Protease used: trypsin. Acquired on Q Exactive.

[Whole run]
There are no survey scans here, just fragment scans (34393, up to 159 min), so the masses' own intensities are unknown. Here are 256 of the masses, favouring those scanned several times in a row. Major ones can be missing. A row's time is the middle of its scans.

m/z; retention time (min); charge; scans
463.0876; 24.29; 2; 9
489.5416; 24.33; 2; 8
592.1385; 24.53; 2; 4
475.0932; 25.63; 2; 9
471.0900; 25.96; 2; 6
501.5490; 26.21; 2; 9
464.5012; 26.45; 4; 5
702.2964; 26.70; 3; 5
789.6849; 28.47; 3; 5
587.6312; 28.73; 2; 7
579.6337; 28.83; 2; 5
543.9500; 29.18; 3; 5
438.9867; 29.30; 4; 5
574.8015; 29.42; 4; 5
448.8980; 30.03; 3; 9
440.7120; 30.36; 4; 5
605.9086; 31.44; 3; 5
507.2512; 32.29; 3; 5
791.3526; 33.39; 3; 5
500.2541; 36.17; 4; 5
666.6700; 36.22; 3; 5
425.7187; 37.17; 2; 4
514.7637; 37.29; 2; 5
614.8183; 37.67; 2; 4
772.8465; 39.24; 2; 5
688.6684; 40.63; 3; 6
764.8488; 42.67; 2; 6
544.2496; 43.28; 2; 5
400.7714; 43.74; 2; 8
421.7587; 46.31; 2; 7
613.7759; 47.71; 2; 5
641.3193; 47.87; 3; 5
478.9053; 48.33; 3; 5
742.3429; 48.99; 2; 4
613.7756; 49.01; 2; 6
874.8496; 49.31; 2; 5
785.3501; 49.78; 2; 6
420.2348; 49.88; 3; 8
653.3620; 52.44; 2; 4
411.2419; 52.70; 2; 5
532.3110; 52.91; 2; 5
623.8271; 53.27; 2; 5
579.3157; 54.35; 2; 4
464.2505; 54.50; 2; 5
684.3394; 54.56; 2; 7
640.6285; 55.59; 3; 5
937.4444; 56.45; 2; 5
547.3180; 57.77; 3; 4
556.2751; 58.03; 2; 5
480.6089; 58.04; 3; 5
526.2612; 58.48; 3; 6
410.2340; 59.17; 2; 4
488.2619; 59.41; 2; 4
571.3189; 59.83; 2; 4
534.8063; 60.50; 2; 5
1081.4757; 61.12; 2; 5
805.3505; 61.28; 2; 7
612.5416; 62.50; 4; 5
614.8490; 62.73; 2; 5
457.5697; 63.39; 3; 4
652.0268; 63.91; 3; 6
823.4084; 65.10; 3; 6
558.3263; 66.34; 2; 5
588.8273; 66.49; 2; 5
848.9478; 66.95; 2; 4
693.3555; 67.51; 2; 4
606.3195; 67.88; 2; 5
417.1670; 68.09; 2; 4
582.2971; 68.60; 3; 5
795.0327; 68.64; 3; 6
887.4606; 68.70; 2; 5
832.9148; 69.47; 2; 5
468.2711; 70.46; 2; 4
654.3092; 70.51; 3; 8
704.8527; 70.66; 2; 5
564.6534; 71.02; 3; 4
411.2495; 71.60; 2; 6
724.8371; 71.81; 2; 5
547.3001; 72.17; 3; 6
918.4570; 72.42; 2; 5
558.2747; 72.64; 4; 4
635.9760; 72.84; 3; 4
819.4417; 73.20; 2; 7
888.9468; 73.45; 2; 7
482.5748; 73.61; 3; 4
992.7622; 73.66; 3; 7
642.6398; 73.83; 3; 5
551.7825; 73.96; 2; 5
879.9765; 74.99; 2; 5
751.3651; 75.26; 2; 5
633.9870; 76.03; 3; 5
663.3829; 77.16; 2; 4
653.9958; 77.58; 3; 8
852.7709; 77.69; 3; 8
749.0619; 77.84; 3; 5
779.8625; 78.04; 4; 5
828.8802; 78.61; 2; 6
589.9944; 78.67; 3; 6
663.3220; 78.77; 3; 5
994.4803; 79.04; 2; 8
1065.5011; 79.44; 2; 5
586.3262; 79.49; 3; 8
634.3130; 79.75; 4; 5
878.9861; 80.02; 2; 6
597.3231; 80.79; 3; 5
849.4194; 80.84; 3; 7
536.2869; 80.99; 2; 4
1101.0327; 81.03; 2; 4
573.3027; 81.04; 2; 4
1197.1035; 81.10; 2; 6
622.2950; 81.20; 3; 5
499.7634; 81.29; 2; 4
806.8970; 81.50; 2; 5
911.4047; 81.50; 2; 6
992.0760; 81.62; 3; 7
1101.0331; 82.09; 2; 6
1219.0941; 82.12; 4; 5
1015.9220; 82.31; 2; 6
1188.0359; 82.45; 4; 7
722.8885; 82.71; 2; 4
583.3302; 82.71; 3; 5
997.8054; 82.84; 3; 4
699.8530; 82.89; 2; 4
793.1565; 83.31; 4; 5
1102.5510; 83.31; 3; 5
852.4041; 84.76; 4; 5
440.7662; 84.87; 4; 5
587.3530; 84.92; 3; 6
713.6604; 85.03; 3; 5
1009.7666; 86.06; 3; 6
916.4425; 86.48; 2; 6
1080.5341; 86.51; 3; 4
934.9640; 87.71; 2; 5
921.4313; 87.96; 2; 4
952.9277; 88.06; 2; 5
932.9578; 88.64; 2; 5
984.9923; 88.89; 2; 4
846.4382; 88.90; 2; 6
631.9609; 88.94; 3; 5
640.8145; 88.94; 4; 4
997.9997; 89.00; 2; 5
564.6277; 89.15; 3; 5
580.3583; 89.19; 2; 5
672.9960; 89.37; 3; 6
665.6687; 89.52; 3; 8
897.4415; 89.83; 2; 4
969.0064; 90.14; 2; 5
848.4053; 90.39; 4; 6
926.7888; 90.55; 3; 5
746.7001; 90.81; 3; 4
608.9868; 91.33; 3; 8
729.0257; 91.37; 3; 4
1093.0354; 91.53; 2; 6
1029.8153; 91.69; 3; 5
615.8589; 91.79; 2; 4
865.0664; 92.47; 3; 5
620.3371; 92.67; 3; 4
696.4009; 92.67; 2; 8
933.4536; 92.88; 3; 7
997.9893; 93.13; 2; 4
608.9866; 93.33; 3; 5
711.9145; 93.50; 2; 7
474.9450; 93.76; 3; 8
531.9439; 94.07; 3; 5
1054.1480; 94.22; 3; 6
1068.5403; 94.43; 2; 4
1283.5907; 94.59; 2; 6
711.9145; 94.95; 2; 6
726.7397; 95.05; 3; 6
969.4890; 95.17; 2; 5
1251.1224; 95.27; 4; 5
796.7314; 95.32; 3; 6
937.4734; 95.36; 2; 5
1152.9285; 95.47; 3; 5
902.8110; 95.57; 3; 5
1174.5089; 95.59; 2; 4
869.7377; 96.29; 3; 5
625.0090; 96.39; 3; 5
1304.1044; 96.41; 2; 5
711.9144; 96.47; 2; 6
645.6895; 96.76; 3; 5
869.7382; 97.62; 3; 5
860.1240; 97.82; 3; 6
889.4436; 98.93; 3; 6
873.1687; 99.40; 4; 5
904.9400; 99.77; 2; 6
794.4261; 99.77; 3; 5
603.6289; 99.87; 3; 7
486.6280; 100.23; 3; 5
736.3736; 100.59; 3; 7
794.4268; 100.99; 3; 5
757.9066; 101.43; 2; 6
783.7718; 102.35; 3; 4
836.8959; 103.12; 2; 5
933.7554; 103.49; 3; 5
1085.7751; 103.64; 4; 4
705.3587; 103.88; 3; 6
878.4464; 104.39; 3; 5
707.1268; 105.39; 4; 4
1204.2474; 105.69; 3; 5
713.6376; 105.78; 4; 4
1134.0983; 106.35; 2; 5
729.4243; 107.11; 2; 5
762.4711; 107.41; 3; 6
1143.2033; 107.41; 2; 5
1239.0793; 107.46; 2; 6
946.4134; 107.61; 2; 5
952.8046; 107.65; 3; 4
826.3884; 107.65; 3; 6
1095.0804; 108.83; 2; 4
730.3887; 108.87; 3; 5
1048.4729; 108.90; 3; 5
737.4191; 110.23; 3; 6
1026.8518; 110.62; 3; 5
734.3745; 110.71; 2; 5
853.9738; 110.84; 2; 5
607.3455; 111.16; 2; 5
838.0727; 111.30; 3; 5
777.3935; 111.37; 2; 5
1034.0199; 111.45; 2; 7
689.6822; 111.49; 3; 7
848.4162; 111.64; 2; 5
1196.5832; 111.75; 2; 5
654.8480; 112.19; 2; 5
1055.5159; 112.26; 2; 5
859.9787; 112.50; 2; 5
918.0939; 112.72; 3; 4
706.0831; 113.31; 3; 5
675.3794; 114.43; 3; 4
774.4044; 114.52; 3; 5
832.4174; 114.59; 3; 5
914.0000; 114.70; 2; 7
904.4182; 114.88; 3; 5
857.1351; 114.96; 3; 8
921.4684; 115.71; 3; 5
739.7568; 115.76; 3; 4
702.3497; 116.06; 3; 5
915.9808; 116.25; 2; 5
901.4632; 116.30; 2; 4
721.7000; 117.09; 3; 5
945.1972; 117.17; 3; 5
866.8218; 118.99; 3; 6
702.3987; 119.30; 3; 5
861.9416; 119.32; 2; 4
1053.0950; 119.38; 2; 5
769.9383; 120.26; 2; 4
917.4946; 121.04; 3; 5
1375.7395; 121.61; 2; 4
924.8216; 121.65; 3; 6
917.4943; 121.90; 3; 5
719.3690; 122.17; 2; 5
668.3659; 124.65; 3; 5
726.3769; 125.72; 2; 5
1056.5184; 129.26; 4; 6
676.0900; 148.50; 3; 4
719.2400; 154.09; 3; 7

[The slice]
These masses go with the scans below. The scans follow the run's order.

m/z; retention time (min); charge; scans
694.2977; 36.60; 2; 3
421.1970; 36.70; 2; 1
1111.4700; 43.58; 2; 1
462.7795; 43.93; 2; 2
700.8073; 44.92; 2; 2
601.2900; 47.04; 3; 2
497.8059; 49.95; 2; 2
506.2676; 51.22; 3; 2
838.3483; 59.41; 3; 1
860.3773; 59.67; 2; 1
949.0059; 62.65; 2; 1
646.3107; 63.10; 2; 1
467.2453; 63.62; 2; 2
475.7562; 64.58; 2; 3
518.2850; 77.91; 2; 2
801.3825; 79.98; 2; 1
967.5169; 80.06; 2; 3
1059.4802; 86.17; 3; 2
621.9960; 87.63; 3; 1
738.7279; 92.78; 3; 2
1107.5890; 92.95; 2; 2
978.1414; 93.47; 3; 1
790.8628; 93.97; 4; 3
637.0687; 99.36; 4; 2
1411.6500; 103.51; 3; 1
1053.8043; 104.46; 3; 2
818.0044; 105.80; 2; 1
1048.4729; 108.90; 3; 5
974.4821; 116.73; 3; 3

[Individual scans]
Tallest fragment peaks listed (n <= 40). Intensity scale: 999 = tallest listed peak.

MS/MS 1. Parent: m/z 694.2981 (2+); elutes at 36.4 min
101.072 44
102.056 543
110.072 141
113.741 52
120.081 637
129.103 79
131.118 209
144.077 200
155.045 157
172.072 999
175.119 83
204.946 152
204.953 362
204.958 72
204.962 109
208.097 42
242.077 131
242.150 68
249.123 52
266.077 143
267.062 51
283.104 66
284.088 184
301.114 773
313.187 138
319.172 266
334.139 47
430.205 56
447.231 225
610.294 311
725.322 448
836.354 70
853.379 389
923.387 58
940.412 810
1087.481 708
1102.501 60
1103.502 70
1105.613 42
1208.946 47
Candidates: {"NGEFSQDYQGSR": "99%"}
Marked peaks:
101.072 44 Imm-Q
102.056 543 Imm-E
110.072 141 none
113.741 52 none
120.081 637 Imm-F
129.103 79 none
131.118 209 none
144.077 200 a2+
155.045 157 b2-NH3+
172.072 999 b2+
175.119 83 y1+
204.946 152 none
204.953 362 none
204.958 72 none
204.962 109 none
208.097 42 none
242.077 131 none
242.150 68 none
249.123 52 none
266.077 143 none
267.062 51 none
283.104 66 b3-H2O+
284.088 184 b3-NH3+
301.114 773 b3+
313.187 138 none
319.172 266 y3+
334.139 47 internal GEF
430.205 56 y4-NH3+
447.231 225 y4+
610.294 311 y5+
725.322 448 y6+
836.354 70 y7-NH3+
853.379 389 y7+
923.387 58 y8-NH3+
940.412 810 y8+
1087.481 708 y9+
1102.501 60 none
1103.502 70 none
1105.613 42 none
1208.946 47 none

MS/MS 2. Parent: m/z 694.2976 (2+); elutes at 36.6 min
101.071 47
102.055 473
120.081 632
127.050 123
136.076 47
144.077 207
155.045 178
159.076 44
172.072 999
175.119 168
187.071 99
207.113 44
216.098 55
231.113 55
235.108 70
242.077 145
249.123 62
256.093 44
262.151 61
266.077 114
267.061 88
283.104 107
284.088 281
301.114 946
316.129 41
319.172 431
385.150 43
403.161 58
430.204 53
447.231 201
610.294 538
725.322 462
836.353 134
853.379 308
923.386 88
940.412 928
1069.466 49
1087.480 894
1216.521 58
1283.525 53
Same precursor as scan 1 and at about the same time. Shared peaks include that scan's y1+, y3+, y4+, y5+, y6+, y7+, y8+ and y9+.
Candidates: {"NGEFSQDYQGSR": "99%"}
Marked peaks:
101.071 47 Imm-Q
102.055 473 Imm-E
120.081 632 Imm-F
127.050 123 none
136.076 47 Imm-Y
144.077 207 a2+
155.045 178 b2-NH3+
159.076 44 internal GE-CO
172.072 999 b2+
175.119 168 y1+
187.071 99 internal GE
207.113 44 internal FS-CO
216.098 55 internal SQ
231.113 55 none
235.108 70 internal FS
242.077 145 none
249.123 62 none
256.093 44 none
262.151 61 y2+
266.077 114 none
267.061 88 none
283.104 107 b3-H2O+
284.088 281 b3-NH3+
301.114 946 b3+
316.129 41 none
319.172 431 y3+
385.150 43 none
403.161 58 none
430.204 53 y4-NH3+
447.231 201 y4+
610.294 538 y5+
725.322 462 y6+
836.353 134 y7-NH3+
853.379 308 y7+
923.386 88 y8-NH3+
940.412 928 y8+
1069.466 49 y9-H2O+
1087.480 894 y9+
1216.521 58 y10+
1283.525 53 none

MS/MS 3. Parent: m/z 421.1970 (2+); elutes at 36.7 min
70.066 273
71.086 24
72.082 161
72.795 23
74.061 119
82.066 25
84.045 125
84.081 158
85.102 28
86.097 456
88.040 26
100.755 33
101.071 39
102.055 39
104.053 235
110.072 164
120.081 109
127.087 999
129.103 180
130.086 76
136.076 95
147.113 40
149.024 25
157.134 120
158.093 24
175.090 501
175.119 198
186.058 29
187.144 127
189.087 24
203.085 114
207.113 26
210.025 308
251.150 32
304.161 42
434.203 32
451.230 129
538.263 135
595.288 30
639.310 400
Candidates: {"AMTSFER": "99%"}
Marked peaks:
70.066 273 none
71.086 24 none
72.082 161 none
72.795 23 none
74.061 119 Imm-T
82.066 25 none
84.045 125 Imm-E-H2O
84.081 158 none
85.102 28 none
86.097 456 none
88.040 26 none
100.755 33 none
101.071 39 none
102.055 39 Imm-E
104.053 235 Imm-M
110.072 164 none
120.081 109 Imm-F
127.087 999 none
129.103 180 none
130.086 76 none
136.076 95 none
147.113 40 none
149.024 25 none
157.134 120 none
158.093 24 y1-NH3+
175.090 501 a2+
175.119 198 y1+
186.058 29 none
187.144 127 none
189.087 24 none
203.085 114 b2+
207.113 26 none
210.025 308 none
251.150 32 none
304.161 42 y2+
434.203 32 y3-NH3+
451.230 129 y3+
538.263 135 y4+
595.288 30 none
639.310 400 y5+

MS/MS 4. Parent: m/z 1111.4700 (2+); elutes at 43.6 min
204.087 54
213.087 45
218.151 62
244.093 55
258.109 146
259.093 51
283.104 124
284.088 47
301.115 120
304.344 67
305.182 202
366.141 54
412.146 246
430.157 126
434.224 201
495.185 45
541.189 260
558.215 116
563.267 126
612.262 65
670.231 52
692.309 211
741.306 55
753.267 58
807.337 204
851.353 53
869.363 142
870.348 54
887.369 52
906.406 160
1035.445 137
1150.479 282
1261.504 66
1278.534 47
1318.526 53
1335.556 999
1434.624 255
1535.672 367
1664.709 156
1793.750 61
Candidates: {"GAEGNEETVGQDEVDEEESAK": "99%"}
Marked peaks:
204.087 54 none
213.087 45 none
218.151 62 y2+
244.093 55 internal NE
258.109 146 b3+
259.093 51 internal EE
283.104 124 internal EGN-H2O
284.088 47 none
301.115 120 internal EGN
304.344 67 none
305.182 202 y3+
366.141 54 none
412.146 246 b5-NH3+
430.157 126 internal EGNE
434.224 201 y4+
495.185 45 none
541.189 260 b6-NH3+
558.215 116 b6+
563.267 126 y5+
612.262 65 none
670.231 52 b7-NH3+
692.309 211 y6+
741.306 55 none
753.267 58 none
807.337 204 y7+
851.353 53 none
869.363 142 b9-H2O+
870.348 54 b9-NH3+
887.369 52 b9+
906.406 160 y8+
1035.445 137 y9+
1150.479 282 y10+
1261.504 66 y11-NH3+
1278.534 47 y11+
1318.526 53 y12-NH3+
1335.556 999 y12+
1434.624 255 y13+
1535.672 367 y14+
1664.709 156 y15+
1793.750 61 y16+

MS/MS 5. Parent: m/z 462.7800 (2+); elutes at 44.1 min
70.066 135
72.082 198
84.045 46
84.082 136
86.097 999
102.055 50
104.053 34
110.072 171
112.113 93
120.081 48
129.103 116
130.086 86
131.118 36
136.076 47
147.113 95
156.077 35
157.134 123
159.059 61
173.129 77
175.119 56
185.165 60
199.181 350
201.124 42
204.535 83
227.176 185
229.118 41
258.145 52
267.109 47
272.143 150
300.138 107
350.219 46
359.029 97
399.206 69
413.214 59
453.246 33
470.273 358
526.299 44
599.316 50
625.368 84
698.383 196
Candidates: {"IIVEPPTR": "80%"}
Marked peaks:
70.066 135 Imm-P
72.082 198 Imm-V
84.045 46 Imm-E-H2O
84.082 136 none
86.097 999 Imm-L/I
102.055 50 Imm-E
104.053 34 none
110.072 171 none
112.113 93 none
120.081 48 none
129.103 116 none
130.086 86 none
131.118 36 none
136.076 47 none
147.113 95 none
156.077 35 none
157.134 123 none
159.059 61 none
173.129 77 none
175.119 56 y1+
185.165 60 none
199.181 350 a2+
201.124 42 internal VE-CO
204.535 83 none
227.176 185 b2+
229.118 41 internal VE
258.145 52 none
267.109 47 none
272.143 150 none
300.138 107 none
350.219 46 none
359.029 97 none
399.206 69 none
413.214 59 none
453.246 33 y4-NH3+
470.273 358 y4+
526.299 44 none
599.316 50 y5+
625.368 84 none
698.383 196 y6+

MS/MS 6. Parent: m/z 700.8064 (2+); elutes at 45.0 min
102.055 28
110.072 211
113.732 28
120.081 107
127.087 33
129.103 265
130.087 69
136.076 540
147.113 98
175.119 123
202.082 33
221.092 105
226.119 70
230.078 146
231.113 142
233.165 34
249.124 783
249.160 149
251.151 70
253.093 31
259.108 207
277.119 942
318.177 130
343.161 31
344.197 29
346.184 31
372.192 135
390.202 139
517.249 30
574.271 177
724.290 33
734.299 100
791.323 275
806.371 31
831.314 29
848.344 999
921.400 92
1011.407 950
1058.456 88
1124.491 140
Candidates: {"EFIYGGC[+57.0215]GGNGNR": "99%"}
Marked peaks:
102.055 28 a1+
110.072 211 none
113.732 28 none
120.081 107 Imm-F
127.087 33 none
129.103 265 none
130.087 69 none
136.076 540 Imm-Y
147.113 98 none
175.119 123 y1+
202.082 33 none
221.092 105 internal YG
226.119 70 none
230.078 146 none
231.113 142 none
233.165 34 none
249.124 783 a2+
249.160 149 none
251.151 70 none
253.093 31 none
259.108 207 b2-H2O+
277.119 942 b2+
318.177 130 none
343.161 31 none
344.197 29 none
346.184 31 y3+
372.192 135 b3-H2O+
390.202 139 b3+
517.249 30 y5+
574.271 177 y6+
724.290 33 none
734.299 100 y7+
791.323 275 y8+
806.371 31 none
831.314 29 y9-NH3+
848.344 999 y9+
921.400 92 none
1011.407 950 y10+
1058.456 88 none
1124.491 140 y11+

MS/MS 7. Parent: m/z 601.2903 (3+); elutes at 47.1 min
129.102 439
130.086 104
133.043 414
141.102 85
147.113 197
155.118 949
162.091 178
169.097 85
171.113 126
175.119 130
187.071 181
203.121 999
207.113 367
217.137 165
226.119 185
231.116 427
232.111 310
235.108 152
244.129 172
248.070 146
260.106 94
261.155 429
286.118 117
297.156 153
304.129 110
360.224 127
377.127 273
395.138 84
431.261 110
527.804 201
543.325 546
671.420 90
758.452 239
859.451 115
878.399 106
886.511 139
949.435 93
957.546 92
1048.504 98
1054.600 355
Candidates: {"FSC[+57.0215]VAGPSHADEIAVNK": "90%"}
Marked peaks:
129.102 439 y1-H2O+
130.086 104 y1-NH3+
133.043 414 Imm-C(cam)
141.102 85 none
147.113 197 y1+
155.118 949 none
162.091 178 none
169.097 85 none
171.113 126 none
175.119 130 none
187.071 181 none
203.121 999 none
207.113 367 a2+
217.137 165 none
226.119 185 internal AGP
231.116 427 none
232.111 310 none
235.108 152 b2+
244.129 172 y2-NH3+
248.070 146 none
260.106 94 none
261.155 429 y2+
286.118 117 none
297.156 153 none
304.129 110 none
360.224 127 y3+
377.127 273 b3-H2O+
395.138 84 b3+
431.261 110 y4+
527.804 201 none
543.325 546 none
671.420 90 none
758.452 239 none
859.451 115 y8+
878.399 106 none
886.511 139 none
949.435 93 none
957.546 92 none
1048.504 98 none
1054.600 355 none

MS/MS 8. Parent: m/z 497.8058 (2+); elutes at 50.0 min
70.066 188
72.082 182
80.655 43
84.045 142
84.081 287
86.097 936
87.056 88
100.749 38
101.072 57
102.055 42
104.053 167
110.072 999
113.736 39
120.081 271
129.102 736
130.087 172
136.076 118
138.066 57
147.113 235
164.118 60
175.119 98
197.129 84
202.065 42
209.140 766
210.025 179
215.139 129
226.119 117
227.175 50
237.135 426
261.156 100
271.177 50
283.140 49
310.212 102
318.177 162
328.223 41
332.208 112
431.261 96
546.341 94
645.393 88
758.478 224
Candidates: {"HVLTLLGNK": "99%"}
Marked peaks:
70.066 188 none
72.082 182 Imm-V
80.655 43 none
84.045 142 none
84.081 287 Imm-K-NH3
86.097 936 Imm-L/I
87.056 88 Imm-N
100.749 38 none
101.072 57 none
102.055 42 none
104.053 167 none
110.072 999 Imm-H
113.736 39 none
120.081 271 none
129.102 736 y1-H2O+
130.087 172 y1-NH3+
136.076 118 none
138.066 57 none
147.113 235 y1+
164.118 60 none
175.119 98 none
197.129 84 internal LT-H2O
202.065 42 none
209.140 766 a2+
210.025 179 none
215.139 129 internal LT
226.119 117 none
227.175 50 internal LL
237.135 426 b2+
261.156 100 y2+
271.177 50 none
283.140 49 none
310.212 102 internal LTL-H2O
318.177 162 y3+
328.223 41 internal LTL
332.208 112 b3-H2O+
431.261 96 y4+
546.341 94 b5-H2O+
645.393 88 y6+
758.478 224 y7+

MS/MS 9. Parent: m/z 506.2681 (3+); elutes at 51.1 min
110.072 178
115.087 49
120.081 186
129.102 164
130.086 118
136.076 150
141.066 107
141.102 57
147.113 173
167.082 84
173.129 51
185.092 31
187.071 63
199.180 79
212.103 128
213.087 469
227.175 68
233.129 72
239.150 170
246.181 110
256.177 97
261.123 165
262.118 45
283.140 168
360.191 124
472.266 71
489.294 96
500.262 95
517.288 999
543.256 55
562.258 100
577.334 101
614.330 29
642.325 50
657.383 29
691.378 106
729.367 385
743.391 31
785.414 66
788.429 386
Candidates: {"VRFNPDPNAPYVK": "99%"}
Marked peaks:
110.072 178 none
115.087 49 none
120.081 186 b2-NH3++
129.102 164 y1-H2O+
130.086 118 y1-NH3+
136.076 150 Imm-Y
141.066 107 none
141.102 57 none
147.113 173 y1+
167.082 84 none
173.129 51 none
185.092 31 internal PD-CO
187.071 63 none
199.180 79 none
212.103 128 internal NP
213.087 469 internal PD
227.175 68 none
233.129 72 internal PY-CO
239.150 170 b2-NH3+
246.181 110 y2+
256.177 97 b2+
261.123 165 internal PY
262.118 45 internal FN
283.140 168 internal PNA
360.191 124 internal PYV
472.266 71 none
489.294 96 a4+
500.262 95 precursor-H2O+++
517.288 999 b4+
543.256 55 internal PNAPY
562.258 100 none
577.334 101 y5+
614.330 29 none
642.325 50 internal PNAPYV
657.383 29 none
691.378 106 y6+
729.367 385 b6+
743.391 31 none
785.414 66 none
788.429 386 y7+

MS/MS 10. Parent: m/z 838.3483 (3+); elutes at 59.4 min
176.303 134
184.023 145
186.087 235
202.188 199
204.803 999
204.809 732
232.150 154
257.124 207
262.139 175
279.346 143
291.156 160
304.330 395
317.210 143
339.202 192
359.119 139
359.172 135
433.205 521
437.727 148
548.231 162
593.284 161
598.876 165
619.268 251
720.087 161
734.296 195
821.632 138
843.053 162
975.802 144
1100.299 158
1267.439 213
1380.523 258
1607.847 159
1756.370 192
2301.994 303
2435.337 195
Candidates: {"AGQDDFEEIKLDEEC[+57.0215]DADGNDK": "90%"}
Marked peaks:
176.303 134 none
184.023 145 none
186.087 235 none
202.188 199 none
204.803 999 none
204.809 732 none
232.150 154 none
257.124 207 b3+
262.139 175 y2+
279.346 143 none
291.156 160 none
304.330 395 none
317.210 143 none
339.202 192 none
359.119 139 internal QDD
359.172 135 none
433.205 521 y4+
437.727 148 none
548.231 162 y5+
593.284 161 none
598.876 165 none
619.268 251 y6+
720.087 161 none
734.296 195 y7+
821.632 138 none
843.053 162 none
975.802 144 none
1100.299 158 none
1267.439 213 y11+
1380.523 258 y12+
1607.847 159 none
1756.370 192 none
2301.994 303 none
2435.337 195 none

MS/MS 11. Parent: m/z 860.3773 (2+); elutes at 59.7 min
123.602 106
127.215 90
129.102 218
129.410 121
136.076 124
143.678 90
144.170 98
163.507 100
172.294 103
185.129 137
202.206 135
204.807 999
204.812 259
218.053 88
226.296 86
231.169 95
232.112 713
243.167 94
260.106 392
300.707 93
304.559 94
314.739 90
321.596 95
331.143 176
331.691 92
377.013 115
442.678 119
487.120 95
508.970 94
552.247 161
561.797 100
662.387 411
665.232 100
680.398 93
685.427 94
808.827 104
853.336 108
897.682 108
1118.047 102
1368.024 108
Candidates: {"C[+57.0215]VAYNEFGNISC[+57.0215]TGK": "60%"}
Marked peaks:
123.602 106 none
127.215 90 none
129.102 218 y1-H2O+
129.410 121 none
136.076 124 Imm-Y
143.678 90 none
144.170 98 none
163.507 100 none
172.294 103 none
185.129 137 none
202.206 135 none
204.807 999 none
204.812 259 none
218.053 88 none
226.296 86 none
231.169 95 none
232.112 713 a2+
243.167 94 none
260.106 392 b2+
300.707 93 none
304.559 94 none
314.739 90 none
321.596 95 none
331.143 176 b3+
331.691 92 none
377.013 115 none
442.678 119 none
487.120 95 none
508.970 94 none
552.247 161 y5+
561.797 100 none
662.387 411 none
665.232 100 none
680.398 93 none
685.427 94 none
808.827 104 none
853.336 108 none
897.682 108 none
1118.047 102 none
1368.024 108 none

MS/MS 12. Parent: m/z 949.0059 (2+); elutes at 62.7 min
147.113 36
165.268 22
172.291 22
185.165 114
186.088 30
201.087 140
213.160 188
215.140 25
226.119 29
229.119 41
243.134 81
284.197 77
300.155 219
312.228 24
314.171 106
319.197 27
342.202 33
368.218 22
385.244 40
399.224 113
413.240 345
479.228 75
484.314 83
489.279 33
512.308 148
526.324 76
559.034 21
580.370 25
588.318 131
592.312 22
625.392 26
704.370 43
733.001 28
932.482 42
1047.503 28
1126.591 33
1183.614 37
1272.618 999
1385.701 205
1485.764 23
Candidates: {"VIAEVLPQDEVSQVQSR": "99%"}
Marked peaks:
147.113 36 none
165.268 22 none
172.291 22 none
185.165 114 a2+
186.088 30 none
201.087 140 internal AE
213.160 188 b2+
215.140 25 none
226.119 29 internal PQ
229.119 41 internal EV
243.134 81 none
284.197 77 b3+
300.155 219 internal AEV
312.228 24 none
314.171 106 internal IAE
319.197 27 none
342.202 33 internal EVL
368.218 22 none
385.244 40 a4+
399.224 113 none
413.240 345 b4+
479.228 75 none
484.314 83 a5+
489.279 33 y4+
512.308 148 b5+
526.324 76 none
559.034 21 none
580.370 25 none
588.318 131 none
592.312 22 none
625.392 26 b6+
704.370 43 y6+
733.001 28 none
932.482 42 y8+
1047.503 28 y9+
1126.591 33 none
1183.614 37 none
1272.618 999 y11+
1385.701 205 y12+
1485.764 23 none

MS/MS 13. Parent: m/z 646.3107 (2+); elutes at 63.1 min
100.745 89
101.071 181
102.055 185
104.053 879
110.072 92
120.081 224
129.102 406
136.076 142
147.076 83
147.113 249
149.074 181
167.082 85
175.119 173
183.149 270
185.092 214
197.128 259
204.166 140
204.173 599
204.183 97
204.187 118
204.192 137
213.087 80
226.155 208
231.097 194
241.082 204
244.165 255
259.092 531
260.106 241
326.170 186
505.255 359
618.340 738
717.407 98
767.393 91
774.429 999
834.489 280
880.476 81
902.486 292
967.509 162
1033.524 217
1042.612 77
Candidates: {"EEMQGVLAQMR": "99%"}
Marked peaks:
100.745 89 none
101.071 181 Imm-Q
102.055 185 a1+
104.053 879 Imm-M
110.072 92 none
120.081 224 none
129.102 406 none
136.076 142 none
147.076 83 none
147.113 249 none
149.074 181 none
167.082 85 none
175.119 173 y1+
183.149 270 none
185.092 214 none
197.128 259 none
204.166 140 none
204.173 599 none
204.183 97 none
204.187 118 none
204.192 137 none
213.087 80 none
226.155 208 none
231.097 194 a2+
241.082 204 b2-H2O+
244.165 255 none
259.092 531 b2+
260.106 241 internal MQ
326.170 186 none
505.255 359 y4+
618.340 738 y5+
717.407 98 y6+
767.393 91 none
774.429 999 y7+
834.489 280 none
880.476 81 none
902.486 292 y8+
967.509 162 none
1033.524 217 y9+
1042.612 77 none

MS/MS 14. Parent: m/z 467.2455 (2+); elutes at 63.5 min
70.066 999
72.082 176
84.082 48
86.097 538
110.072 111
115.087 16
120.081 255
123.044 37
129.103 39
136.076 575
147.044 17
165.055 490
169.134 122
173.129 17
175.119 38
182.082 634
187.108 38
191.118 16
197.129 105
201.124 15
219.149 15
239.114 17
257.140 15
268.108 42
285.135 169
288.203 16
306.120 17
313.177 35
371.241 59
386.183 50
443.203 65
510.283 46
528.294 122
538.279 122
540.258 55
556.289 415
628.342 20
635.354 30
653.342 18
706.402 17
Candidates: {"FHTGLPVY": "99%"}
Marked peaks:
70.066 999 Imm-P
72.082 176 Imm-V
84.082 48 none
86.097 538 Imm-L/I
110.072 111 Imm-H
115.087 16 none
120.081 255 Imm-F
123.044 37 none
129.103 39 none
136.076 575 Imm-Y
147.044 17 none
165.055 490 none
169.134 122 internal PV-CO
173.129 17 none
175.119 38 none
182.082 634 y1+
187.108 38 none
191.118 16 none
197.129 105 internal PV
201.124 15 none
219.149 15 none
239.114 17 internal HT
257.140 15 a2+
268.108 42 none
285.135 169 b2+
288.203 16 none
306.120 17 none
313.177 35 none
371.241 59 none
386.183 50 b3+
443.203 65 b4+
510.283 46 none
528.294 122 a5+
538.279 122 b5-H2O+
540.258 55 none
556.289 415 b5+
628.342 20 none
635.354 30 none
653.342 18 b6+
706.402 17 none

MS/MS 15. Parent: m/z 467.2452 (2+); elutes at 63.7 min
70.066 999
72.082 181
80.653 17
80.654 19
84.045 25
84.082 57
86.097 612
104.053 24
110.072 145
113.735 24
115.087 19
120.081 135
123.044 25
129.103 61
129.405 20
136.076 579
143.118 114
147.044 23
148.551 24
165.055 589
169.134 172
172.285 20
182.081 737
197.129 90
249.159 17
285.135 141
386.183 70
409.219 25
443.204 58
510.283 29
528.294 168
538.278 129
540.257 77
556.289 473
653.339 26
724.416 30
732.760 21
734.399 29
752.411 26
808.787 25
Same precursor as scan 14 and at about the same time. Recurring here: that scan's b2+, b3+, b4+, b5+, b6+ and y1+.
Candidates: {"FHTGLPVY": "99%"}
Marked peaks:
70.066 999 Imm-P
72.082 181 Imm-V
80.653 17 none
80.654 19 none
84.045 25 none
84.082 57 none
86.097 612 Imm-L/I
104.053 24 none
110.072 145 Imm-H
113.735 24 none
115.087 19 none
120.081 135 Imm-F
123.044 25 none
129.103 61 none
129.405 20 none
136.076 579 Imm-Y
143.118 114 none
147.044 23 none
148.551 24 none
165.055 589 none
169.134 172 internal PV-CO
172.285 20 none
182.081 737 y1+
197.129 90 internal PV
249.159 17 none
285.135 141 b2+
386.183 70 b3+
409.219 25 internal HTGL
443.204 58 b4+
510.283 29 none
528.294 168 a5+
538.278 129 b5-H2O+
540.257 77 none
556.289 473 b5+
653.339 26 b6+
724.416 30 a7+
732.760 21 none
734.399 29 b7-H2O+
752.411 26 b7+
808.787 25 none

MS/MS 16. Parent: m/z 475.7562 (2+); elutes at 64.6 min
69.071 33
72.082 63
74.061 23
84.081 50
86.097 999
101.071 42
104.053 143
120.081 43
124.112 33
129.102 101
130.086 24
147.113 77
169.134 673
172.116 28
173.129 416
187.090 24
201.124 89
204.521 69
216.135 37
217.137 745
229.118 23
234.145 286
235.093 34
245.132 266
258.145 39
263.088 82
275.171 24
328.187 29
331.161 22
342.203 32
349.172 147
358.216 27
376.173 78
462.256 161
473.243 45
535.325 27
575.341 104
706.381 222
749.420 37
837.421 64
Candidates: {"IMMILDSK": "99%"}
Marked peaks:
69.071 33 none
72.082 63 none
74.061 23 none
84.081 50 Imm-K-NH3
86.097 999 Imm-L/I
101.071 42 none
104.053 143 Imm-M
120.081 43 none
124.112 33 none
129.102 101 y1-H2O+
130.086 24 y1-NH3+
147.113 77 y1+
169.134 673 none
172.116 28 none
173.129 416 none
187.090 24 none
201.124 89 internal LD-CO
204.521 69 none
216.135 37 y2-H2O+
217.137 745 a2+
229.118 23 internal LD
234.145 286 y2+
235.093 34 internal MM-CO
245.132 266 b2+
258.145 39 none
263.088 82 internal MM
275.171 24 none
328.187 29 none
331.161 22 y3-H2O+
342.203 32 internal ILD
349.172 147 y3+
358.216 27 internal MIL
376.173 78 b3+
462.256 161 y4+
473.243 45 internal MILD
535.325 27 none
575.341 104 y5+
706.381 222 y6+
749.420 37 none
837.421 64 y7+

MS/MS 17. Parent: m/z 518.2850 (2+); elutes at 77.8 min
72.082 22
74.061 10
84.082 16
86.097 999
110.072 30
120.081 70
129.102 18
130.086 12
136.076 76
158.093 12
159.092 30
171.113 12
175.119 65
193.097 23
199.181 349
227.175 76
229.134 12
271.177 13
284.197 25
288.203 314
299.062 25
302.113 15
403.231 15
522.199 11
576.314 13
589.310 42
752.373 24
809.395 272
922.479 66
Candidates: {"ILGYWDIR": "99%"}
Marked peaks:
72.082 22 none
74.061 10 none
84.082 16 none
86.097 999 Imm-L/I
110.072 30 none
120.081 70 none
129.102 18 none
130.086 12 none
136.076 76 Imm-Y
158.093 12 y1-NH3+
159.092 30 Imm-W
171.113 12 internal LG
175.119 65 y1+
193.097 23 none
199.181 349 a2+
227.175 76 b2+
229.134 12 none
271.177 13 y2-NH3+
284.197 25 b3+
288.203 314 y2+
299.062 25 none
302.113 15 internal WD
403.231 15 y3+
522.199 11 internal GYWD
576.314 13 none
589.310 42 y4+
752.373 24 y5+
809.395 272 y6+
922.479 66 y7+

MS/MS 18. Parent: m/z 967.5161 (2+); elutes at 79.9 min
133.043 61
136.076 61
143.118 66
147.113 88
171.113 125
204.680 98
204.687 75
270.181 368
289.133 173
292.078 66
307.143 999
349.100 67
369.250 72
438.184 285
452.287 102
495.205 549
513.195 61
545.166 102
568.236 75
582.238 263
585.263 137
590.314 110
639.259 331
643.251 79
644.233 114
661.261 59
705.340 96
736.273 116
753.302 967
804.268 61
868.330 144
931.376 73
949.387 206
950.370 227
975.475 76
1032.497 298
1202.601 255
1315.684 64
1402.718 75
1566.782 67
Candidates: {"GIVVYSLGIGGNVDSDQLK": "99%"}
Marked peaks:
133.043 61 none
136.076 61 Imm-Y
143.118 66 a2+
147.113 88 y1+
171.113 125 b2+
204.680 98 none
204.687 75 none
270.181 368 b3+
289.133 173 none
292.078 66 none
307.143 999 none
349.100 67 none
369.250 72 b4+
438.184 285 none
452.287 102 none
495.205 549 none
513.195 61 none
545.166 102 none
568.236 75 none
582.238 263 none
585.263 137 none
590.314 110 y5+
639.259 331 none
643.251 79 none
644.233 114 none
661.261 59 none
705.340 96 y6+
736.273 116 none
753.302 967 none
804.268 61 none
868.330 144 none
931.376 73 none
949.387 206 none
950.370 227 none
975.475 76 y9+
1032.497 298 y10+
1202.601 255 y12+
1315.684 64 y13+
1402.718 75 y14+
1566.782 67 none

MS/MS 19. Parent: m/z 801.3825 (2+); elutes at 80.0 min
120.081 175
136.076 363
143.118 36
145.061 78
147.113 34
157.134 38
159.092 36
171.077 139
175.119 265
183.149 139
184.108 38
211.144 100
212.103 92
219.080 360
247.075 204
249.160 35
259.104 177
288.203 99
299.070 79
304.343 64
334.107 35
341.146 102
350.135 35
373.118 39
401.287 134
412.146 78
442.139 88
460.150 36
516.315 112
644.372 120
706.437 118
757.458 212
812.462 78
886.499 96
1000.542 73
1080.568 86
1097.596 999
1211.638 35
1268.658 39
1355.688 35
Candidates: {"DMSGNPNELQDLLR": "99%"}
Marked peaks:
120.081 175 none
136.076 363 none
143.118 36 none
145.061 78 internal SG
147.113 34 none
157.134 38 none
159.092 36 none
171.077 139 none
175.119 265 y1+
183.149 139 none
184.108 38 internal NP-CO
211.144 100 none
212.103 92 internal NP
219.080 360 a2+
247.075 204 b2+
249.160 35 none
259.104 177 internal SGN
288.203 99 y2+
299.070 79 none
304.343 64 none
334.107 35 b3+
341.146 102 internal PNE
350.135 35 none
373.118 39 b4-H2O+
401.287 134 y3+
412.146 78 none
442.139 88 none
460.150 36 none
516.315 112 y4+
644.372 120 y5+
706.437 118 none
757.458 212 y6+
812.462 78 none
886.499 96 y7+
1000.542 73 y8+
1080.568 86 y9-NH3+
1097.596 999 y9+
1211.638 35 y10+
1268.658 39 y11+
1355.688 35 y12+

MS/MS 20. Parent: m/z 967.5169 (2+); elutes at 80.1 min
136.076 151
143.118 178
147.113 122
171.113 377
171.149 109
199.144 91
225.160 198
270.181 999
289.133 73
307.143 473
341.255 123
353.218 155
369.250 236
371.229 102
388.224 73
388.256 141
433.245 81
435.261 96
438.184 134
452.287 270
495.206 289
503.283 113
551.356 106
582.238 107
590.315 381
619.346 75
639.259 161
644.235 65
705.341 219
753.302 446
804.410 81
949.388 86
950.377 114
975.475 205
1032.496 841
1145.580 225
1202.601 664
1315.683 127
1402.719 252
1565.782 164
The same precursor as scan 18 and at about the same time. Recurring here: that scan's y1+, y5+, y6+, y9+, y10+, y12+, y13+ and y14+.
Candidates: {"GIVVYSLGIGGNVDSDQLK": "99%"}
Marked peaks:
136.076 151 Imm-Y
143.118 178 a2+
147.113 122 y1+
171.113 377 b2+
171.149 109 internal VV-CO
199.144 91 internal VV
225.160 198 none
270.181 999 b3+
289.133 73 none
307.143 473 none
341.255 123 a4+
353.218 155 none
369.250 236 b4+
371.229 102 y3-NH3+
388.224 73 none
388.256 141 y3+
433.245 81 none
435.261 96 none
438.184 134 none
452.287 270 none
495.206 289 none
503.283 113 y4+
551.356 106 none
582.238 107 none
590.315 381 y5+
619.346 75 b6+
639.259 161 none
644.235 65 none
705.341 219 y6+
753.302 446 none
804.410 81 y7+
949.388 86 none
950.377 114 none
975.475 205 y9+
1032.496 841 y10+
1145.580 225 y11+
1202.601 664 y12+
1315.683 127 y13+
1402.719 252 y14+
1565.782 164 y15+

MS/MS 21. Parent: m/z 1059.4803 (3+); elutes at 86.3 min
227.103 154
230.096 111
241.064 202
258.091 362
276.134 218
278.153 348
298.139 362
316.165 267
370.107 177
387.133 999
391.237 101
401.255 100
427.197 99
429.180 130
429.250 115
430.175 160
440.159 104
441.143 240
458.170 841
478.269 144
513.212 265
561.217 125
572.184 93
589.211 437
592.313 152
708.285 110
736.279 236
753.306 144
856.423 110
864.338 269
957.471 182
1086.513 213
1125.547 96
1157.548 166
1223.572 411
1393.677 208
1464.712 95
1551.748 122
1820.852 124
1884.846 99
Candidates: {"C[+57.0215]PEAMFQPAFLGM[+15.9949]ESAGIHETTYNSIMK": "95%"}
Marked peaks:
227.103 154 internal PE
230.096 111 a2+
241.064 202 none
258.091 362 b2+
276.134 218 internal FQ
278.153 348 y2+
298.139 362 internal PEA
316.165 267 internal PAF
370.107 177 none
387.133 999 b3+
391.237 101 y3+
401.255 100 none
427.197 99 none
429.180 130 internal PEAM
429.250 115 internal PAFL
430.175 160 a4+
440.159 104 b4-H2O+
441.143 240 none
458.170 841 b4+
478.269 144 y4+
513.212 265 none
561.217 125 a5+
572.184 93 none
589.211 437 b5+
592.313 152 y5+
708.285 110 a6+
736.279 236 b6+
753.306 144 none
856.423 110 y7+
864.338 269 b7+
957.471 182 y8+
1086.513 213 y9+
1125.547 96 none
1157.548 166 none
1223.572 411 y10+
1393.677 208 y12+
1464.712 95 y13+
1551.748 122 y14+
1820.852 124 y17-CH4SO+
1884.846 99 y17+

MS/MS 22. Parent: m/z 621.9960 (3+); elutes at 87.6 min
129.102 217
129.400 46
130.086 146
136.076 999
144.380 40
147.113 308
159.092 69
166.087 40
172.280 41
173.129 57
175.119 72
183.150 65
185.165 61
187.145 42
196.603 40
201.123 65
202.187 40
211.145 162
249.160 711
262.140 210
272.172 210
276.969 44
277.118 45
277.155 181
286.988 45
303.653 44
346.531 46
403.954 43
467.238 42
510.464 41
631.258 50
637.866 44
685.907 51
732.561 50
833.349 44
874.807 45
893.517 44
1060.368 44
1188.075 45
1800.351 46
Candidates: unassigned

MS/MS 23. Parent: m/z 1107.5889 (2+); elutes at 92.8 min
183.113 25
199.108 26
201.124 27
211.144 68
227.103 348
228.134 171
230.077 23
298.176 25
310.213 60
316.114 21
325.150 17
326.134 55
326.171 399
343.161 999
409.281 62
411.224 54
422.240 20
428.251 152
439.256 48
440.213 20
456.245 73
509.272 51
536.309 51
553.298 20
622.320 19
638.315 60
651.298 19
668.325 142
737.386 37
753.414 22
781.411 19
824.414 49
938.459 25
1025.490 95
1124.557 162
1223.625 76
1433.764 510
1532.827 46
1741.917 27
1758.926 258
Candidates: {"INDIPEVPLVVSNSVESFQK": "99%"}
Marked peaks:
183.113 25 none
199.108 26 internal PE-CO
201.124 27 none
211.144 68 internal IP
227.103 348 internal PE
228.134 171 b2+
230.077 23 internal ND
298.176 25 none
310.213 60 internal VPL
316.114 21 none
325.150 17 b3-H2O+
326.134 55 b3-NH3+
326.171 399 internal DIP
343.161 999 b3+
409.281 62 internal VPLV
411.224 54 none
422.240 20 y3+
428.251 152 a4+
439.256 48 internal IPEV
440.213 20 internal NDIP
456.245 73 b4+
509.272 51 y4+
536.309 51 internal PEVPL
553.298 20 b5+
622.320 19 none
638.315 60 y5+
651.298 19 none
668.325 142 none
737.386 37 y6+
753.414 22 a7+
781.411 19 b7+
824.414 49 y7+
938.459 25 y8+
1025.490 95 y9+
1124.557 162 y10+
1223.625 76 y11+
1433.764 510 y13+
1532.827 46 y14+
1741.917 27 none
1758.926 258 y16+

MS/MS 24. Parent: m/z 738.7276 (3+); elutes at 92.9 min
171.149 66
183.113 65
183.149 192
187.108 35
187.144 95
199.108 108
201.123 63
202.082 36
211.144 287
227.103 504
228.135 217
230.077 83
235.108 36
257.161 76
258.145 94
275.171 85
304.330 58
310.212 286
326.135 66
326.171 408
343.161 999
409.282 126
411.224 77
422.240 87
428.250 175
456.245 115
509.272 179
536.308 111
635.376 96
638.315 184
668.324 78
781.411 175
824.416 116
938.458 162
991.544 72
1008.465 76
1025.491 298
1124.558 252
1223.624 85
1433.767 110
The same neutral mass as scan 23, in a different charge state and at about the same time. Recurring here: that scan's y4+, y5+, y7+, y8+, y9+, y10+, y11+ and y13+.
Candidates: {"INDIPEVPLVVSNSVESFQK": "99%"}
Marked peaks:
171.149 66 none
183.113 65 none
183.149 192 internal IP-CO
187.108 35 internal VS
187.144 95 none
199.108 108 internal PE-CO
201.123 63 none
202.082 36 internal SN
211.144 287 internal IP
227.103 504 internal PE
228.135 217 b2+
230.077 83 internal ND
235.108 36 internal SF
257.161 76 y2-H2O+
258.145 94 y2-NH3+
275.171 85 y2+
304.330 58 none
310.212 286 internal VPL
326.135 66 b3-NH3+
326.171 408 internal DIP
343.161 999 b3+
409.282 126 internal VPLV
411.224 77 none
422.240 87 y3+
428.250 175 a4+
456.245 115 b4+
509.272 179 y4+
536.308 111 internal PEVPL
635.376 96 internal PEVPLV
638.315 184 y5+
668.324 78 none
781.411 175 b7+
824.416 116 y7+
938.458 162 y8+
991.544 72 b9+
1008.465 76 y9-NH3+
1025.491 298 y9+
1124.558 252 y10+
1223.624 85 y11+
1433.767 110 y13+

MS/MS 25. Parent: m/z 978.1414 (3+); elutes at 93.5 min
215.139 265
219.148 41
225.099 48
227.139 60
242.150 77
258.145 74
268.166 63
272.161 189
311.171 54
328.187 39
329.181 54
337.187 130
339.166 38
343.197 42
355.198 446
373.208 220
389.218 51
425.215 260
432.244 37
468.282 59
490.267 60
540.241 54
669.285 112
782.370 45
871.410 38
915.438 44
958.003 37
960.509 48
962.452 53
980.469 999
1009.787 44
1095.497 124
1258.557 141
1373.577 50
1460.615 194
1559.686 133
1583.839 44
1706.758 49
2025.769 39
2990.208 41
Candidates: {"SALTIQFIQSHFVSDYDPTIEDSYR": "99%"}
Marked peaks:
215.139 265 internal LT
219.148 41 none
225.099 48 internal SH
227.139 60 none
242.150 77 internal IQ
258.145 74 none
268.166 63 none
272.161 189 b3+
311.171 54 internal IQS-H2O
328.187 39 none
329.181 54 internal IQS
337.187 130 none
339.166 38 none
343.197 42 internal TIQ
355.198 446 b4-H2O+
373.208 220 b4+
389.218 51 internal IQF
425.215 260 y3+
432.244 37 none
468.282 59 b5-H2O+
490.267 60 internal TIQF
540.241 54 y4+
669.285 112 y5+
782.370 45 y6+
871.410 38 none
915.438 44 none
958.003 37 none
960.509 48 none
962.452 53 y8-H2O+
980.469 999 y8+
1009.787 44 none
1095.497 124 y9+
1258.557 141 y10+
1373.577 50 y11+
1460.615 194 y12+
1559.686 133 y13+
1583.839 44 none
1706.758 49 y14+
2025.769 39 none
2990.208 41 none

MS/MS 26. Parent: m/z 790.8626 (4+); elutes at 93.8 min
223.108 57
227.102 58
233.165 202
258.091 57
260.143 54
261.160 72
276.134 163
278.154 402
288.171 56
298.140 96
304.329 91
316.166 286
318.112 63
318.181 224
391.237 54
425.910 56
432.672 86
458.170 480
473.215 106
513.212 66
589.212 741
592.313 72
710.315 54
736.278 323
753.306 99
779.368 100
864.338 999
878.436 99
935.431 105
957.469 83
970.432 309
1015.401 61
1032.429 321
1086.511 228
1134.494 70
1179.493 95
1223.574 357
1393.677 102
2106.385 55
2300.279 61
Compared with scan 21, this peptide measures about 16.00 Da lighter. Shared peaks include scan 21's b7+, y2+, y3+, y5+, y8+, y9+, y10+ and y12+.
Candidates: {"C[+57.0215]PEAMFQPAFLGMESAGIHETTYNSIMK": "99%"}
Marked peaks:
223.108 57 none
227.102 58 internal PE
233.165 202 internal FL-CO
258.091 57 b2+
260.143 54 y2-H2O+
261.160 72 internal FL
276.134 163 internal FQ
278.154 402 y2+
288.171 56 none
298.140 96 internal PEA
304.329 91 none
316.166 286 internal PAF
318.112 63 internal GME
318.181 224 internal FLG
391.237 54 y3+
425.910 56 none
432.672 86 none
458.170 480 b4+
473.215 106 none
513.212 66 none
589.212 741 b5+
592.313 72 y5+
710.315 54 none
736.278 323 b6+
753.306 99 none
779.368 100 none
864.338 999 b7+
878.436 99 none
935.431 105 none
957.469 83 y8+
970.432 309 none
1015.401 61 b9-NH3+
1032.429 321 b9+
1086.511 228 y9+
1134.494 70 none
1179.493 95 b10+
1223.574 357 y10+
1393.677 102 y12+
2106.385 55 none
2300.279 61 none

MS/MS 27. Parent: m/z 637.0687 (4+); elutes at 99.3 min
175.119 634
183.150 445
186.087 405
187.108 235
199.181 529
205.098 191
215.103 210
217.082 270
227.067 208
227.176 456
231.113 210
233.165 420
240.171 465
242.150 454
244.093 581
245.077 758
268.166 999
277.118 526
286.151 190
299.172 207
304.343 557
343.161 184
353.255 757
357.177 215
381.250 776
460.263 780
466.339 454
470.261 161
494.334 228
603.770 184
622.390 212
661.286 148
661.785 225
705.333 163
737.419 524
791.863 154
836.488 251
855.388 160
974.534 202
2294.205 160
Candidates: {"GPILLQDVQFLDEMSHFDRER": "99%"}
Marked peaks:
175.119 634 y1+
183.150 445 none
186.087 405 none
187.108 235 none
199.181 529 none
205.098 191 none
215.103 210 none
217.082 270 none
227.067 208 none
227.176 456 none
231.113 210 none
233.165 420 none
240.171 465 a3+
242.150 454 none
244.093 581 none
245.077 758 none
268.166 999 b3+
277.118 526 none
286.151 190 y2-H2O+
299.172 207 none
304.343 557 none
343.161 184 internal QDV
353.255 757 a4+
357.177 215 internal LQD
381.250 776 b4+
460.263 780 y3+
466.339 454 a5+
470.261 161 internal LLQD
494.334 228 b5+
603.770 184 y9++
622.390 212 b6+
661.286 148 y10++
661.785 225 y10++ isotope
705.333 163 y5-NH3+
737.419 524 b7+
791.863 154 none
836.488 251 b8+
855.388 160 y13++
974.534 202 none
2294.205 160 none

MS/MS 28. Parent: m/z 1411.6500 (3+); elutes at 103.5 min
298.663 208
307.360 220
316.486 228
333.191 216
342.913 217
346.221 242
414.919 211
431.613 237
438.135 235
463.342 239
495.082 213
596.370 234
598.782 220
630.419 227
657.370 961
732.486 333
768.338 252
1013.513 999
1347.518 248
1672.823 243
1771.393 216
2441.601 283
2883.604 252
Candidates: {"QSFSSYPGTLTSGDDFYMLSSGMVSQETTIGNANPNLWK isolated at M+2": "60%"}
Marked peaks:
298.663 208 none
307.360 220 none
316.486 228 none
333.191 216 y2+
342.913 217 none
346.221 242 none
414.919 211 none
431.613 237 none
438.135 235 none
463.342 239 none
495.082 213 none
596.370 234 none
598.782 220 none
630.419 227 none
657.370 961 y5+
732.486 333 none
768.338 252 none
1013.513 999 y9+
1347.518 248 none
1672.823 243 y15+
1771.393 216 none
2441.601 283 none
2883.604 252 none

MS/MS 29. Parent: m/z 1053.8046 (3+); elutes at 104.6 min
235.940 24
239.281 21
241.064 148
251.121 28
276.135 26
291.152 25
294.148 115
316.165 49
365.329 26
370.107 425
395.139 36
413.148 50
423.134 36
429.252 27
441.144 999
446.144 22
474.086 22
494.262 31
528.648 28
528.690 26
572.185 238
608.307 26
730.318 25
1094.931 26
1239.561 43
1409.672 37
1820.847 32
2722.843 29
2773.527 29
Candidates: {"C[+39.9949]PEAMFQPAFLGMESAGIHETTYNSIM[+15.9949]K": "40%"}
Marked peaks:
235.940 24 none
239.281 21 none
241.064 148 b2+
251.121 28 none
276.135 26 internal FQ
291.152 25 none
294.148 115 y2+
316.165 49 internal PAF
365.329 26 none
370.107 425 b3+
395.139 36 none
413.148 50 a4+
423.134 36 b4-H2O+
429.252 27 internal PAFL
441.144 999 b4+
446.144 22 none
474.086 22 none
494.262 31 y4+
528.648 28 none
528.690 26 none
572.185 238 b5+
608.307 26 y5+
730.318 25 none
1094.931 26 none
1239.561 43 y10+
1409.672 37 y12+
1820.847 32 y17-CH4SO+
2722.843 29 none
2773.527 29 none

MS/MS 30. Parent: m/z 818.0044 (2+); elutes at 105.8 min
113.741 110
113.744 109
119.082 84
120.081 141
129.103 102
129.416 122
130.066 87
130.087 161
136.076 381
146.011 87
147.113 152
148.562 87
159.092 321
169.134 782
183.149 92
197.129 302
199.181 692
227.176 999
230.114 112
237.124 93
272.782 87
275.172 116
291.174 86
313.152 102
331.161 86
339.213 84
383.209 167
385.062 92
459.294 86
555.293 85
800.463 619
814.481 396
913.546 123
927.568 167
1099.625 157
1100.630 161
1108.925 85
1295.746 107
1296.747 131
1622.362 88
Candidates: {"LLLPVWLGNGLALQK": "99%"}
Marked peaks:
113.741 110 none
113.744 109 none
119.082 84 none
120.081 141 none
129.103 102 y1-H2O+
129.416 122 none
130.066 87 none
130.087 161 y1-NH3+
136.076 381 none
146.011 87 none
147.113 152 y1+
148.562 87 none
159.092 321 Imm-W
169.134 782 internal PV-CO
183.149 92 none
197.129 302 internal PV
199.181 692 a2+
227.176 999 b2+
230.114 112 none
237.124 93 none
272.782 87 none
275.172 116 y2+
291.174 86 none
313.152 102 none
331.161 86 none
339.213 84 none
383.209 167 internal PVW
385.062 92 none
459.294 86 y4+
555.293 85 none
800.463 619 y8+
814.481 396 none
913.546 123 y9+
927.568 167 none
1099.625 157 y10+
1100.630 161 y10+ isotope
1108.925 85 none
1295.746 107 y12+
1296.747 131 y12+ isotope
1622.362 88 none

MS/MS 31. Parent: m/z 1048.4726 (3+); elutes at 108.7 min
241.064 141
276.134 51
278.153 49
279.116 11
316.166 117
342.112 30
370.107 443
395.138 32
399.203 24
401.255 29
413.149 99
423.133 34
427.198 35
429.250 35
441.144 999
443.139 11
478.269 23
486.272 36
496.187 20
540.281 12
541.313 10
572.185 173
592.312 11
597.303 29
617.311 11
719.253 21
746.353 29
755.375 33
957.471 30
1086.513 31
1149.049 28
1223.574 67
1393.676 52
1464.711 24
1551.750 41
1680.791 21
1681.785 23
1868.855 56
Against scan 26, the neutral mass is about 17.03 Da lighter. Shared peaks include that scan's y2+, y5+, y8+, y9+, y10+ and y12+. Shifted by that mass: scan 26's b2+ to 241.064, b4+ to 441.144, b5+ to 572.185, b6+ to 719.253.
Candidates: {"C[+39.9949]PEAMFQPAFLGMESAGIHETTYNSIMK": "75%"}
Marked peaks:
241.064 141 b2+
276.134 51 internal FQ
278.153 49 y2+
279.116 11 internal MF
316.166 117 internal PAF
342.112 30 a3+
370.107 443 b3+
395.138 32 none
399.203 24 none
401.255 29 none
413.149 99 a4+
423.133 34 b4-H2O+
427.198 35 none
429.250 35 internal PAFL
441.144 999 b4+
443.139 11 none
478.269 23 y4+
486.272 36 internal PAFLG
496.187 20 none
540.281 12 none
541.313 10 none
572.185 173 b5+
592.312 11 y5+
597.303 29 none
617.311 11 internal PAFLGM
719.253 21 b6+
746.353 29 none
755.375 33 y6+
957.471 30 y8+
1086.513 31 y9+
1149.049 28 y21++
1223.574 67 y10+
1393.676 52 y12+
1464.711 24 y13+
1551.750 41 y14+
1680.791 21 y15+
1681.785 23 y15+ isotope
1868.855 56 y17+

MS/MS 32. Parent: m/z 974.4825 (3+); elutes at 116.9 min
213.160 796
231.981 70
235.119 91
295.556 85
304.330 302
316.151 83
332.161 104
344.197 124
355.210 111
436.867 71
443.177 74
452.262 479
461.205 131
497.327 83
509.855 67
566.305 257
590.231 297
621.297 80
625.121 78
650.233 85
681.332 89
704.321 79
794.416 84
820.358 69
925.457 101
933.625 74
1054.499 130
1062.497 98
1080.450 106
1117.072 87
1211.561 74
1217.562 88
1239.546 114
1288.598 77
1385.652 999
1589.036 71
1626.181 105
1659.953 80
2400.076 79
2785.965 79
Candidates: {"LVLSDEFEEFLTIPAYEMLDNPHAK": "99%"}
Marked peaks:
213.160 796 b2+
231.981 70 none
235.119 91 internal PH
295.556 85 none
304.330 302 none
316.151 83 internal LSD
332.161 104 y6-H2O++
344.197 124 none
355.210 111 y3+
436.867 71 none
443.177 74 none
452.262 479 y4+
461.205 131 internal PAYE
497.327 83 none
509.855 67 none
566.305 257 y5+
590.231 297 none
621.297 80 none
625.121 78 none
650.233 85 none
681.332 89 y6+
704.321 79 none
794.416 84 y7+
820.358 69 none
925.457 101 y8+
933.625 74 none
1054.499 130 y9+
1062.497 98 b9+
1080.450 106 none
1117.072 87 none
1211.561 74 none
1217.562 88 y10+
1239.546 114 none
1288.598 77 y11+
1385.652 999 y12+
1589.036 71 none
1626.181 105 none
1659.953 80 none
2400.076 79 none
2785.965 79 none

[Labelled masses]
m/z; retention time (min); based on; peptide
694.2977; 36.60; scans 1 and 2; NGEFSQDYQGSR
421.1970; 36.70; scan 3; AMTSFER
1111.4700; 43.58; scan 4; GAEGNEETVGQDEVDEEESAK
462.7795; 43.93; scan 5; IIVEPPTR (uncertain)
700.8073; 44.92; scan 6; EFIYGGC[+57.0215]GGNGNR
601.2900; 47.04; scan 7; FSC[+57.0215]VAGPSHADEIAVNK
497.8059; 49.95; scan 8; HVLTLLGNK
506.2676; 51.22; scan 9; VRFNPDPNAPYVK
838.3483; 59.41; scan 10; AGQDDFEEIKLDEEC[+57.0215]DADGNDK
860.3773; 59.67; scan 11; C[+57.0215]VAYNEFGNISC[+57.0215]TGK (uncertain)
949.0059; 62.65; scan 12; VIAEVLPQDEVSQVQSR
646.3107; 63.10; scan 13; EEMQGVLAQMR
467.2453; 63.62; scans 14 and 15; FHTGLPVY
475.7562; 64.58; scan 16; IMMILDSK
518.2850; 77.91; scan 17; ILGYWDIR
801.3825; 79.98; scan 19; DMSGNPNELQDLLR
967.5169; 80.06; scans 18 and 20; GIVVYSLGIGGNVDSDQLK
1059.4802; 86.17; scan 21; C[+57.0215]PEAMFQPAFLGM[+15.9949]ESAGIHETTYNSIMK
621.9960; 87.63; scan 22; unlabelled
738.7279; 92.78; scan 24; INDIPEVPLVVSNSVESFQK
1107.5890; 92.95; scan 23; INDIPEVPLVVSNSVESFQK
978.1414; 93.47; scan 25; SALTIQFIQSHFVSDYDPTIEDSYR
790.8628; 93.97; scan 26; C[+57.0215]PEAMFQPAFLGMESAGIHETTYNSIMK
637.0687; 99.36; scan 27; GPILLQDVQFLDEMSHFDRER
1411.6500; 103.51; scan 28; QSFSSYPGTLTSGDDFYMLSSGMVSQETTIGNANPNLWK isolated at M+2 (uncertain)
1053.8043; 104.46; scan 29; C[+39.9949]PEAMFQPAFLGMESAGIHETTYNSIM[+15.9949]K (only a guess)
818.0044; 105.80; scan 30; LLLPVWLGNGLALQK
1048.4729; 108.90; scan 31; C[+39.9949]PEAMFQPAFLGMESAGIHETTYNSIMK (uncertain)
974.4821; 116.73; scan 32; LVLSDEFEEFLTIPAYEMLDNPHAK